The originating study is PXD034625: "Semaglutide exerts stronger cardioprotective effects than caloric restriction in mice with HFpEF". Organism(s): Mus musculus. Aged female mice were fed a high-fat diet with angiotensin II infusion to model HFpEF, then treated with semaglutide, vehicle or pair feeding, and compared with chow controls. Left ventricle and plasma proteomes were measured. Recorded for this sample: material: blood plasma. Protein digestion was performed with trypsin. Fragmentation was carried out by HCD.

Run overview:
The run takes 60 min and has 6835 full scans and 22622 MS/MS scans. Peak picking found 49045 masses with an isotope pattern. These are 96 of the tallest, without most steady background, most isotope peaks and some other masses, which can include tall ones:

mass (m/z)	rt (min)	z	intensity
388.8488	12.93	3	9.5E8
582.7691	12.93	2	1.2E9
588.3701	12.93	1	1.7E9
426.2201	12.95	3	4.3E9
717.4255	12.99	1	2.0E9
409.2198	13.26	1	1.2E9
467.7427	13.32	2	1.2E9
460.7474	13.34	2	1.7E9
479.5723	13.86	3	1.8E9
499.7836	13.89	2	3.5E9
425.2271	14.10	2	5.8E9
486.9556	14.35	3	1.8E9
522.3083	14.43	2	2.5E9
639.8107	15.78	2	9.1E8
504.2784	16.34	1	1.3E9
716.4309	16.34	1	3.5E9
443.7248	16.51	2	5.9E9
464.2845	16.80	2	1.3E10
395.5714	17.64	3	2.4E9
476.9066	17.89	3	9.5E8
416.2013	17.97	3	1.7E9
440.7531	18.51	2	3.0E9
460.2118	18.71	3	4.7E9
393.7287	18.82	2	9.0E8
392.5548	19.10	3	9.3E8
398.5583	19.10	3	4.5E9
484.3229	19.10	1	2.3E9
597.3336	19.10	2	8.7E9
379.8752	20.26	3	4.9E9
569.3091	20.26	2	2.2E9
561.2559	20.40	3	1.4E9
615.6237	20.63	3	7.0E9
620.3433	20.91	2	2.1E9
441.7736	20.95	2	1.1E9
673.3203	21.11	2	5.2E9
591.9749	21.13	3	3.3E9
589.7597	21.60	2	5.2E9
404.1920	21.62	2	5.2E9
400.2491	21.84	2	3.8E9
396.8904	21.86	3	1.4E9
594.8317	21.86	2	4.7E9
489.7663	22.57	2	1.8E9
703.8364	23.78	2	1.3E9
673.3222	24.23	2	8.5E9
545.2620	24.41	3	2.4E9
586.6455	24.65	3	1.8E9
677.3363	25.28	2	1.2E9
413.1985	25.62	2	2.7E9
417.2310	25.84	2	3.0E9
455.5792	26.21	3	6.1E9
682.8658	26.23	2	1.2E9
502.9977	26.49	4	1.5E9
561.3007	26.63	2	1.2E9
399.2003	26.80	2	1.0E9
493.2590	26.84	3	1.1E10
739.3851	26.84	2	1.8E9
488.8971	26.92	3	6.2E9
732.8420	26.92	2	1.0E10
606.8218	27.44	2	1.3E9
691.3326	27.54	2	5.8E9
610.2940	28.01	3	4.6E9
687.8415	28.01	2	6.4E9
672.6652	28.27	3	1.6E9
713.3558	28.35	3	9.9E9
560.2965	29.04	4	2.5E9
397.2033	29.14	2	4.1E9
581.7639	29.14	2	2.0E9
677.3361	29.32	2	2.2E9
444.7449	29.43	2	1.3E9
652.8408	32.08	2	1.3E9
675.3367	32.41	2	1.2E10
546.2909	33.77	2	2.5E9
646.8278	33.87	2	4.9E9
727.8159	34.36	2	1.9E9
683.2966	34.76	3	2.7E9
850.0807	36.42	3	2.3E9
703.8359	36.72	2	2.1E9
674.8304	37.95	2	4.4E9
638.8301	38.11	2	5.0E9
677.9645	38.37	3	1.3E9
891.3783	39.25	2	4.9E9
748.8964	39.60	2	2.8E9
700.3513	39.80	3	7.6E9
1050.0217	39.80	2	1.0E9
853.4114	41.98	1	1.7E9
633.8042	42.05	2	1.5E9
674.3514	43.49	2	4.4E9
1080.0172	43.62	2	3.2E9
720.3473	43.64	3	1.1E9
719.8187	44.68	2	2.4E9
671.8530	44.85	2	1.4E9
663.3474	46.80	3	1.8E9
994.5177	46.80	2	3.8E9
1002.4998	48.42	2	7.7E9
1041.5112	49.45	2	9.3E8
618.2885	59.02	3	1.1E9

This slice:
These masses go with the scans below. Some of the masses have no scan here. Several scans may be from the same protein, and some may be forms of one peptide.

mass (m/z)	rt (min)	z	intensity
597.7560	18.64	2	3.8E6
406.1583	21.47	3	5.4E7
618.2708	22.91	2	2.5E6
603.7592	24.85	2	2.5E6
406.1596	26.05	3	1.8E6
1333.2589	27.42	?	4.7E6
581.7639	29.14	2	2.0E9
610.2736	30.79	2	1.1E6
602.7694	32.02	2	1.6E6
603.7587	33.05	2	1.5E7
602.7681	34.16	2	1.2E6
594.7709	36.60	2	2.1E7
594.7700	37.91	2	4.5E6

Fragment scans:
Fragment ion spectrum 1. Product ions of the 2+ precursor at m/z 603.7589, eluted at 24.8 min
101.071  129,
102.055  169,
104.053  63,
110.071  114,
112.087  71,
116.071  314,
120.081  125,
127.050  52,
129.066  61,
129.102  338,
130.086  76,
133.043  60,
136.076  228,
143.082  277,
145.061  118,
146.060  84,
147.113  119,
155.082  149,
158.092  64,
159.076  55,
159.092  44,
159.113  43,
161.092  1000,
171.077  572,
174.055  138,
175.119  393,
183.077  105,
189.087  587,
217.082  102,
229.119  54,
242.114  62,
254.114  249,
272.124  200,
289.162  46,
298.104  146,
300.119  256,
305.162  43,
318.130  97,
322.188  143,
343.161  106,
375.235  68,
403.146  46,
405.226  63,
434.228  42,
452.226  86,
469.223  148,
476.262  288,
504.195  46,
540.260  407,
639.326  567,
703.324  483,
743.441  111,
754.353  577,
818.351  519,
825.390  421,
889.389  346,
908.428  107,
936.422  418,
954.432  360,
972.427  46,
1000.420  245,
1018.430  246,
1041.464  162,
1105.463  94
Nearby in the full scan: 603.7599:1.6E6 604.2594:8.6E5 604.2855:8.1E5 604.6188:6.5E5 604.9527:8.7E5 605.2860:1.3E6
Annotation:
y1 +R 175.12
y2 +F 322.19
y3 +M[Oxidation] 469.22
y4 +A 540.26
y5 +Y 703.32
y6 +D 818.35
y7 +A 889.39
y8 +T[Formyl] 1018.43
y9 +S 1105.46
b2 +TS 189.09
b3 +T[Formyl] 318.13
b5 +AD 504.20
y1-NH3 158.09
y2-NH3 305.16
y3-CH4SO 405.23
y4-CH4SO 476.26
y5-CH4SO 639.33
y6-CH4SO 754.35
y7-CH4SO 825.39
y8-CH4SO 954.43
y8-H2O 1000.42
y9-CH4SO 1041.46
b2-H2O 171.08
b3-H2O 300.12
a2 161.09
ST[Formyl] internal 217.08
ST[Formyl]AD internal 403.15
Imm-M 104.05
Imm-R-NH3 112.09
Imm-F 120.08
Imm-Y 136.08
Possible peptides:
1. TST[Formyl]ADYAM[Oxidation]FR | good, 90%

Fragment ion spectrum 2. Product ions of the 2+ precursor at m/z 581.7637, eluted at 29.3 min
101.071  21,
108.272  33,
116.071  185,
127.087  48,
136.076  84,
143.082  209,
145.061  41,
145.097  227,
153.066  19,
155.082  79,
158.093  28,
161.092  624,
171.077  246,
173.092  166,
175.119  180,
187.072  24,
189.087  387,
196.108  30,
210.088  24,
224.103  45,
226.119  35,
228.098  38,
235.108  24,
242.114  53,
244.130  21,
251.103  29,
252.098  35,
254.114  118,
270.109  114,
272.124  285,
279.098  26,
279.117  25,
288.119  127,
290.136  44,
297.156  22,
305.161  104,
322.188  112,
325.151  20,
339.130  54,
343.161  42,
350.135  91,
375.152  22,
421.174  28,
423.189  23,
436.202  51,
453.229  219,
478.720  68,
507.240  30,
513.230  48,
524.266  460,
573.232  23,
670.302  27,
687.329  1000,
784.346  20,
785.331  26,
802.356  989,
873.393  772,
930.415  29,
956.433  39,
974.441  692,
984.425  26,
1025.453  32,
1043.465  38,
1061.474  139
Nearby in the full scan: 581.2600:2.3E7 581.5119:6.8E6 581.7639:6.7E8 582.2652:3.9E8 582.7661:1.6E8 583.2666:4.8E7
Compared with scan 1, the neutral mass is about 43.99 Da lighter. The peaks in common include that scan's b2, y1 and y2. Shifted by that mass: that scan's y8 to 974.44, y9 to 1061.47.
Annotation:
y1 +R 175.12
y2 +F 322.19
y3 +M 453.23
y4 +A 524.27
y5 +Y 687.33
y6 +D 802.36
y7 +A 873.39
y8 +T 974.44
y9 +S 1061.47
b2 +TS 189.09
b3 +T 290.14
y1-NH3 158.09
y2-NH3 305.16
y3-NH3 436.20
y4-NH3 507.24
y5-NH3 670.30
y6-H2O 784.35
y6-NH3 785.33
y8-H2O 956.43
y8-H2O++ 478.72
y9-H2O 1043.47
b2-H2O 171.08
b3-H2O 272.12
b4-H2O 343.16
a2 161.09
TA-CO internal 145.10
TA-H2O internal 155.08
TA internal 173.09
AD internal 187.07
YA internal 235.11
DY-CO internal 251.10
TAD-H2O internal 270.11
DY internal 279.10
MF internal 279.12
TAD internal 288.12
ADY internal 350.14
STAD internal 375.15
ADYA internal 421.17
Imm-Y 136.08
Possible peptides:
1. TSTADYAMFR | firm, 99%

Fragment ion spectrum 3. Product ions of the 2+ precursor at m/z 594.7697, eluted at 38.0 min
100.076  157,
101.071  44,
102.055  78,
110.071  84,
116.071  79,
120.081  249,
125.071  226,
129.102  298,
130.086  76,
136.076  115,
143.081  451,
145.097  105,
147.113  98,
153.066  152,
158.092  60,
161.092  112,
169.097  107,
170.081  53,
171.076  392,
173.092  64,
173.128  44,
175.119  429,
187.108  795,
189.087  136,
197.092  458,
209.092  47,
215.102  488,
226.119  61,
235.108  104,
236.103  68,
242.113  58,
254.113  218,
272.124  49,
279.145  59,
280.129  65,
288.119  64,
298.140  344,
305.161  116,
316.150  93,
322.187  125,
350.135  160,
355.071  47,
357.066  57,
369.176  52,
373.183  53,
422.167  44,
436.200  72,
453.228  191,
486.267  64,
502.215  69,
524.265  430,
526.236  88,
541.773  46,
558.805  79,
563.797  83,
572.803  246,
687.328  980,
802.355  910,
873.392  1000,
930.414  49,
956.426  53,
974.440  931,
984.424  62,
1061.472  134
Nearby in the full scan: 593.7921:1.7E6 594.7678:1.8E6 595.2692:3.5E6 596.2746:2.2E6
Relative to scan 2, this peptide measures about 26.01 Da heavier. Recurring here: scan 2's y2, y3, y4, y5, y6, y7, y8 and y9. Shifted by that mass: that scan's b2 to 215.10, b3 to 316.15.
Annotation:
y1 +R 175.12
y2 +F 322.19
y3 +M 453.23
y4 +A 524.27
y5 +Y 687.33
y6 +D 802.36
y7 +A 873.39
y8 +T 974.44
y9 +S 1061.47
b2 +[Delta:H(2)C(2)]-TS 215.10
b3 +T 316.15
b5 +AD 502.22
y1-NH3 158.09
y2-NH3 305.16
y3-NH3 436.20
y8-H2O 956.43
b2-H2O 197.09
b3-H2O 298.14
b4-H2O 369.18
a1 100.08
a2 187.11
TA-CO internal 145.10
ST-CO internal 161.09
ST-H2O internal 171.08
TA internal 173.09
ST internal 189.09
YA internal 235.11
TAD internal 288.12
ADY internal 350.14
Imm-F 120.08
Imm-Y 136.08
Possible peptides:
1. [Delta:H(2)C(2)]-TSTADYAMFR | good, 85%

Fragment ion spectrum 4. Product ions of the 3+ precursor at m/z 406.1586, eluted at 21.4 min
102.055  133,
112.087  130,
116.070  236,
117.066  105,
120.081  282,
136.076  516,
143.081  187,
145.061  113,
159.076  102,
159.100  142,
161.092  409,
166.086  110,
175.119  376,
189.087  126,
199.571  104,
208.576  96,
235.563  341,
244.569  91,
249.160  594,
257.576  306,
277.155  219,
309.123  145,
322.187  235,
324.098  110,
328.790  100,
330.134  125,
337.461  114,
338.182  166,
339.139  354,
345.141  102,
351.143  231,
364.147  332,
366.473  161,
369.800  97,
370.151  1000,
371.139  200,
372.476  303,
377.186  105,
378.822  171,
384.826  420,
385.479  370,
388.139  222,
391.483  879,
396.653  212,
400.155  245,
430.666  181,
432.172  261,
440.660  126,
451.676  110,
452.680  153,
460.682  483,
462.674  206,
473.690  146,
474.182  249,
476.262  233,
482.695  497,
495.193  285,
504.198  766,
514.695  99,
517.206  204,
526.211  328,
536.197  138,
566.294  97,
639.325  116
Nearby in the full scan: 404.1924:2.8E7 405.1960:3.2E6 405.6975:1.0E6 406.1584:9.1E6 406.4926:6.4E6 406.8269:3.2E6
Annotation: -
Possible peptides: none found

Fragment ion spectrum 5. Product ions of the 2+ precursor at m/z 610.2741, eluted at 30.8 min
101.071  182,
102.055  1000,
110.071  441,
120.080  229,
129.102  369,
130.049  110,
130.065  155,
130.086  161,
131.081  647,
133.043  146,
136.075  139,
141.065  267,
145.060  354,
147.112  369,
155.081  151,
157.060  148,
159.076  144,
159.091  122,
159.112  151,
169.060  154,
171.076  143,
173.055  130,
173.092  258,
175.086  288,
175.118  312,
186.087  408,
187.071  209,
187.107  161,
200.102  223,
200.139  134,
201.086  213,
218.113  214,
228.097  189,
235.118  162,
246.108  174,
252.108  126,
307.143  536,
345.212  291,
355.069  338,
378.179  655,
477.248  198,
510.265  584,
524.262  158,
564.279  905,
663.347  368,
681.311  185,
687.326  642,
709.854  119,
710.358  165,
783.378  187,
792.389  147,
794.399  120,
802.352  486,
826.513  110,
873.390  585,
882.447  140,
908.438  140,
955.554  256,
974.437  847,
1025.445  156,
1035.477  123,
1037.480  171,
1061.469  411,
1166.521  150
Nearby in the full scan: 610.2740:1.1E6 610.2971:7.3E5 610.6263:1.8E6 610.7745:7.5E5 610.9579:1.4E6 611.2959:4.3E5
Compared with scan 2, this peptide measures about 57.02 Da heavier. Shared peaks include that scan's y1, y4, y5, y6, y7, y8 and y9. Moved by the same mass: that scan's b2 to 246.11.
Annotation:
y1 +R 175.12
y4 +AMF 524.26
y5 +Y 687.33
y6 +D 802.35
y7 +A 873.39
y8 +T 974.44
y9 +S 1061.47
b1 +[Carbamidomethyl]-T 159.08
b2 +S 246.11
b2-H2O 228.10
a1 131.08
a2 218.11
Imm-F 120.08
Imm-Y 136.08
Possible peptides:
1. [Carbamidomethyl]-TSTADYAMFR | fair, 80%

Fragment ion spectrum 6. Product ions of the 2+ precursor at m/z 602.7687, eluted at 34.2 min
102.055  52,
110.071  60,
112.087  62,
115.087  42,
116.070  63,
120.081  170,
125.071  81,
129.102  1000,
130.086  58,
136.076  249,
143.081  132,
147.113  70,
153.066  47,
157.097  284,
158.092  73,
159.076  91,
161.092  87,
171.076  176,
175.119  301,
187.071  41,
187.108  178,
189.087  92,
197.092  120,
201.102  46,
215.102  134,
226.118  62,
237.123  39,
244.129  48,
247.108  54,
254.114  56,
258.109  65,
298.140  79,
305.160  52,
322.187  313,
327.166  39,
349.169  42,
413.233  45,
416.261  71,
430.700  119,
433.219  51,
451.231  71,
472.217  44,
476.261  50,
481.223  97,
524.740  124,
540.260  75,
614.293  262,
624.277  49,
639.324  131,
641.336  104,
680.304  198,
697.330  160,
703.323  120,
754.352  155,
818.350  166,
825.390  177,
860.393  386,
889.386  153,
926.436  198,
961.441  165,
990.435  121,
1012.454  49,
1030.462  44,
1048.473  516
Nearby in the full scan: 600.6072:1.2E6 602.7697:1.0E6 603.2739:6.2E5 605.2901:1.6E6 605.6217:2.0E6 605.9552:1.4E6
Against scan 3, the neutral mass is about 16.00 Da heavier. Recurring here: that scan's b2, y1 and y2. Shifted by that mass: that scan's y4 to 540.26, y5 to 703.32, y6 to 818.35, y7 to 889.39, y8 to 990.44.
Annotation:
y1 +R 175.12
y2 +F 322.19
y4 +AM[Oxidation] 540.26
y5 +Y 703.32
y6 +D 818.35
y7 +A 889.39
y8 +T 990.44
b2 +[Delta:H(2)C(2)]-TS 215.10
y1-NH3 158.09
y2-NH3 305.16
y4-CH4SO 476.26
y5-CH4SO 639.32
y6-CH4SO 754.35
y7-CH4SO 825.39
y8-CH4SO 926.44
b2-H2O 197.09
b3-H2O 298.14
a2 187.11
Imm-R-NH3 112.09
Imm-F 120.08
Imm-Y 136.08
Possible peptides:
1. [Delta:H(2)C(2)]-TSTADYAM[Oxidation]FR | fair, 80%

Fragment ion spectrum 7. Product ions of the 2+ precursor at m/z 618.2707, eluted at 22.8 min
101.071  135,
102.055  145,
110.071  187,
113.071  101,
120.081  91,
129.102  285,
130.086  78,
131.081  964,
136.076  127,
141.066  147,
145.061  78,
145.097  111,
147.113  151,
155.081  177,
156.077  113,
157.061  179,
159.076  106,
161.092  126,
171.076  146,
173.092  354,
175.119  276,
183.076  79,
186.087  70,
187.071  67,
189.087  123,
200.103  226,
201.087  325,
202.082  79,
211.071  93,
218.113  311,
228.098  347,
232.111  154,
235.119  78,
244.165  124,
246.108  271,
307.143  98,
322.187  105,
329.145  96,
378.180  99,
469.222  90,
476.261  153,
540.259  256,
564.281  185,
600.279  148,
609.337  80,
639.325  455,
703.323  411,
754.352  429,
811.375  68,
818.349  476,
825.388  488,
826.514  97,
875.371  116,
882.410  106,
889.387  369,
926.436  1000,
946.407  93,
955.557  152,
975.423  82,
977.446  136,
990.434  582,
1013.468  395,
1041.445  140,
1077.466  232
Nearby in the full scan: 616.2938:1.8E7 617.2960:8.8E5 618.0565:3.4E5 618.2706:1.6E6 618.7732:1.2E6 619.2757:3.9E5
Against scan 1, this peptide measures about 29.02 Da heavier. Shared peaks include that scan's y1, y2, y3, y4, y5, y6 and y7.
Annotation:
y1 +R 175.12
y2 +F 322.19
y3 +M[Oxidation] 469.22
y4 +A 540.26
y5 +Y 703.32
y6 +D 818.35
y7 +A 889.39
y8 +T 990.43
y9 +S 1077.47
b1 +[Carbamidomethyl]-T 159.08
b2 +S 246.11
y4-CH4SO 476.26
y5-CH4SO 639.33
y6-CH4SO 754.35
y7-CH4SO 825.39
y8-CH4SO 926.44
y9-CH4SO 1013.47
b2-H2O 228.10
b3-H2O 329.15
a1 131.08
a2 218.11
Imm-F 120.08
Imm-Y 136.08
Possible peptides:
1. [Carbamidomethyl]-TSTADYAM[Oxidation]FR | good, 85%

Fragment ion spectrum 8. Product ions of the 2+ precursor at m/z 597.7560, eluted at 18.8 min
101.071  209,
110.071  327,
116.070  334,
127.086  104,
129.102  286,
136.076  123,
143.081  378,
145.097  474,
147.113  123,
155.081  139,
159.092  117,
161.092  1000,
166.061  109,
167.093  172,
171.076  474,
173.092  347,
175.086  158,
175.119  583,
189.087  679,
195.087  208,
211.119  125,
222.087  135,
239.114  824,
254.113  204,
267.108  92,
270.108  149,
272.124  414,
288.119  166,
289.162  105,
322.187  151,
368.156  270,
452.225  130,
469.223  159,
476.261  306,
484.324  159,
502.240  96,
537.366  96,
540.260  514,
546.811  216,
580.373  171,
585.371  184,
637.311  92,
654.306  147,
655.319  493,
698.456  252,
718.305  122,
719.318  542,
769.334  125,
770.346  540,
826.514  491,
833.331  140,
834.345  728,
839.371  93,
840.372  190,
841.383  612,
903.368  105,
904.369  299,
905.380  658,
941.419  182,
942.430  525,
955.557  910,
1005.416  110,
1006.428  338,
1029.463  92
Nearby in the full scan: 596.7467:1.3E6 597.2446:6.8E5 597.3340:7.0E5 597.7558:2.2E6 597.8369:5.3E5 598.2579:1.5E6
Compared with scan 2, this peptide measures about 31.98 Da heavier. Recurring here: that scan's b2, y1 and y2. Moved by the same mass: scan 2's y5 to 719.32, y6 to 834.35, y7 to 905.38, y8 to 1006.43.
Annotation:
y1 +R 175.12
y2 +F 322.19
y5 +YAM[Dioxidation] 719.32
y6 +D 834.35
y7 +A 905.38
y8 +T 1006.43
b2 +TS 189.09
b2-H2O 171.08
b3-H2O 272.12
a2 161.09
TAD-H2O internal 270.11
TAD internal 288.12
Imm-Y 136.08
Possible peptides:
1. TSTADYAM[Dioxidation]FR | good, 85%

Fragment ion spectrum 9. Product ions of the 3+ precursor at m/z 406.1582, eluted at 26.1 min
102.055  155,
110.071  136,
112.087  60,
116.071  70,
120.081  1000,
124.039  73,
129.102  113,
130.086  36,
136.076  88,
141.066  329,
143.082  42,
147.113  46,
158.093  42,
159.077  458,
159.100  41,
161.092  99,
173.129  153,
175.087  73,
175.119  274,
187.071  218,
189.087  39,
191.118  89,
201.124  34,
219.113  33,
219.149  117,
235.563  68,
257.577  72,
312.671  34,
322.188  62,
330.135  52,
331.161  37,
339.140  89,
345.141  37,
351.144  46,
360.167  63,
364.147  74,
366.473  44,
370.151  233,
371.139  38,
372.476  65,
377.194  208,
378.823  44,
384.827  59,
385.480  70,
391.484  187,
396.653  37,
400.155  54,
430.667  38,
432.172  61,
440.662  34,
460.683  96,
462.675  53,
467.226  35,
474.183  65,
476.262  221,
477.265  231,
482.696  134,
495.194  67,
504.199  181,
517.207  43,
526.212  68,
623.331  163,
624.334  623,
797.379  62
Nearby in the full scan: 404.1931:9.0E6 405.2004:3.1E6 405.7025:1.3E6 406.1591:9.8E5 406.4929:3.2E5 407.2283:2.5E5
Annotation: -
Possible peptides: none found

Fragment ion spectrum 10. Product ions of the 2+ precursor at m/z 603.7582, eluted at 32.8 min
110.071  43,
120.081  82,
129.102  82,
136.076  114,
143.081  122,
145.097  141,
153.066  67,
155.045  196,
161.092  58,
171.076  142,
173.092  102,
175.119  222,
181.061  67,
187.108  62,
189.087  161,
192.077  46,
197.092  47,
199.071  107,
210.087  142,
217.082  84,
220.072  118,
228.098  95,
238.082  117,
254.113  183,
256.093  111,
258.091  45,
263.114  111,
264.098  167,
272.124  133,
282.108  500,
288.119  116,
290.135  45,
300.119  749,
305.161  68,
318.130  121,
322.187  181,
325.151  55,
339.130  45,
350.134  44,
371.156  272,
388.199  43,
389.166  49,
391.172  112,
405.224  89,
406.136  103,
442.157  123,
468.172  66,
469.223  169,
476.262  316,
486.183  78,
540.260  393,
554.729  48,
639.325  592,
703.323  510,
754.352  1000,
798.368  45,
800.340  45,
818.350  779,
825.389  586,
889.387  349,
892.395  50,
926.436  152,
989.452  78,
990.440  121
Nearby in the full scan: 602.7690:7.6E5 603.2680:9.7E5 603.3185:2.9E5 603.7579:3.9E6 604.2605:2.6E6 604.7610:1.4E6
Same precursor as scan 1, but 8 min later. A modification may sit on another residue here, which would move the fragments between the two sites. Shared peaks include that scan's b3, y1, y2, y3, y4, y5, y6 and y7.
Annotation:
y1 +R 175.12
y2 +F 322.19
y3 +M[Oxidation] 469.22
y4 +A 540.26
y5 +Y 703.32
y6 +D 818.35
y7 +A 889.39
y8 +T 990.44
b2 +[Formyl]-TS 217.08
b3 +T 318.13
b4 +A 389.17
y2-NH3 305.16
y3-CH4SO 405.22
y4-CH4SO 476.26
y5-CH4SO 639.33
y6-CH4SO 754.35
y6-H2O 800.34
y7-CH4SO 825.39
y8-CH4SO 926.44
b2-H2O 199.07
b3-H2O 300.12
b4-H2O 371.16
b5-H2O 486.18
a2 189.09
a3 290.14
TA-CO internal 145.10
TA internal 173.09
TAD internal 288.12
ADY internal 350.13
Imm-F 120.08
Imm-Y 136.08
Possible peptides:
1. [Formyl]-TSTADYAM[Oxidation]FR | fair, 80%
2. TS[Formyl]TADYAM[Oxidation]FR | speculative, 5%

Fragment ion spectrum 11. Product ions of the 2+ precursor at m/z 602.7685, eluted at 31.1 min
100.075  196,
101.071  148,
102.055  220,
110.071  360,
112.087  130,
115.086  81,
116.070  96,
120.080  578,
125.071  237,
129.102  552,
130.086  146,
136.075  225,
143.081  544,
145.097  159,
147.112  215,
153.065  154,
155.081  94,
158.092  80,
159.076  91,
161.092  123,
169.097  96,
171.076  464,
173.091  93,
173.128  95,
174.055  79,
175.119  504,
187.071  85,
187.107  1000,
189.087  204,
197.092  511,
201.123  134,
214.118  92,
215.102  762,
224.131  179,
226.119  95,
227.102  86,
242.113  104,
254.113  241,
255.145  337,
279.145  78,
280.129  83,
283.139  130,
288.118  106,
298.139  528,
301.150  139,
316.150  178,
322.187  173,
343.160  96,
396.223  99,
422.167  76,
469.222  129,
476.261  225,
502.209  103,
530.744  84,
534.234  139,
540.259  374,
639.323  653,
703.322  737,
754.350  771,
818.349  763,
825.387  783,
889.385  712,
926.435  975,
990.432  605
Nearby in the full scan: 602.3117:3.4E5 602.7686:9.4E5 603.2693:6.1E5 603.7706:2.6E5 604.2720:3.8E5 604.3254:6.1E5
Compared with scan 3, this peptide measures about 16.00 Da heavier. The peaks in common include that scan's b2, b3, b5, y1 and y2. Shifted by that mass: scan 3's y3 to 469.22, y4 to 540.26, y5 to 703.32, y6 to 818.35, y7 to 889.39.
Annotation:
y1 +R 175.12
y2 +F 322.19
y3 +M[Oxidation] 469.22
y4 +A 540.26
y5 +Y 703.32
y6 +D 818.35
y7 +A 889.39
y8 +T 990.43
b2 +[Delta:H(2)C(2)]-TS 215.10
b3 +T 316.15
b5 +AD 502.21
y1-NH3 158.09
y4-CH4SO 476.26
y5-CH4SO 639.32
y6-CH4SO 754.35
y7-CH4SO 825.39
y8-CH4SO 926.44
b2-H2O 197.09
b3-H2O 298.14
a1 100.08
a2 187.11
TA-CO internal 145.10
TA-H2O internal 155.08
AD-CO internal 159.08
ST-CO internal 161.09
ST-H2O internal 171.08
TA internal 173.09
AD internal 187.07
ST internal 189.09
TAD internal 288.12
Imm-R-NH3 112.09
Imm-F 120.08
Imm-Y 136.08
Possible peptides:
1. [Delta:H(2)C(2)]-TSTADYAM[Oxidation]FR | good, 90%

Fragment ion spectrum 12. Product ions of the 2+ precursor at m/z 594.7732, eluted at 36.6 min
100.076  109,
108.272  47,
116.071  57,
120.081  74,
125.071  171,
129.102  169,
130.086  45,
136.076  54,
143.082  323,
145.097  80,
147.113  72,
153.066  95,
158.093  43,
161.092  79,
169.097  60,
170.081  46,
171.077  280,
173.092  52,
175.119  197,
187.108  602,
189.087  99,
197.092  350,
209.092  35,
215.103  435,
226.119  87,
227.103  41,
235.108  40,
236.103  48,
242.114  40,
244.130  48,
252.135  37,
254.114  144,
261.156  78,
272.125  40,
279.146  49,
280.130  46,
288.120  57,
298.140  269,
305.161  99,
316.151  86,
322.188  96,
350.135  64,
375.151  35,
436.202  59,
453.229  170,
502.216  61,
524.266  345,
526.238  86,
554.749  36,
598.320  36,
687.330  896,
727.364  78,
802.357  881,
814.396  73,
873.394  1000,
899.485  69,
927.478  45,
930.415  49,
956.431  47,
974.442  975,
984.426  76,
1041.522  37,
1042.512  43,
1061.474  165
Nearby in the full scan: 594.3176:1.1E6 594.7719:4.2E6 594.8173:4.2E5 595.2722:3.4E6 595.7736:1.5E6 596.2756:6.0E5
Same precursor as scan 3. The peaks in common include that scan's y2, y3, y4, y5, y6, y7, y8 and y9.
Annotation:
y1 +R 175.12
y2 +F 322.19
y3 +M 453.23
y4 +A 524.27
y5 +Y 687.33
y6 +D 802.36
y7 +A 873.39
y8 +T 974.44
y9 +S 1061.47
b2 +[Delta:H(2)C(2)]-TS 215.10
b3 +T 316.15
b5 +AD 502.22
y1-NH3 158.09
y2-NH3 305.16
y3-NH3 436.20
y8-H2O 956.43
b2-H2O 197.09
b3-H2O 298.14
a1 100.08
a2 187.11
TA-CO internal 145.10
ST-CO internal 161.09
ST-H2O internal 171.08
TA internal 173.09
ST internal 189.09
YA internal 235.11
TAD internal 288.12
ADY internal 350.14
STAD internal 375.15
Imm-F 120.08
Imm-Y 136.08
Possible peptides:
1. [Delta:H(2)C(2)]-TSTADYAMFR | good, 85%

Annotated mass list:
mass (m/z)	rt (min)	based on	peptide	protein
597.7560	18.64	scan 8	TSTADYAM[Dioxidation]FR	Fgg
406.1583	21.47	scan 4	unlabelled	-
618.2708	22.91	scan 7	[Carbamidomethyl]-TSTADYAM[Oxidation]FR	Fgg
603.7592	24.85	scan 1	TST[Formyl]ADYAM[Oxidation]FR	Fgg
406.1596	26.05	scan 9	unlabelled	-
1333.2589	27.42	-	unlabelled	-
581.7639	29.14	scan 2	TSTADYAMFR	Fgg
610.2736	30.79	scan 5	[Carbamidomethyl]-TSTADYAMFR (uncertain)	Fgg, if the peptide is right
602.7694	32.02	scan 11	[Delta:H(2)C(2)]-TSTADYAM[Oxidation]FR	Fgg
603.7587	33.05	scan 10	[Formyl]-TSTADYAM[Oxidation]FR (site uncertain)	Fgg
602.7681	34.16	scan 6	[Delta:H(2)C(2)]-TSTADYAM[Oxidation]FR (uncertain)	Fgg, if the peptide is right
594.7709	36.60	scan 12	[Delta:H(2)C(2)]-TSTADYAMFR	Fgg
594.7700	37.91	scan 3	[Delta:H(2)C(2)]-TSTADYAMFR	Fgg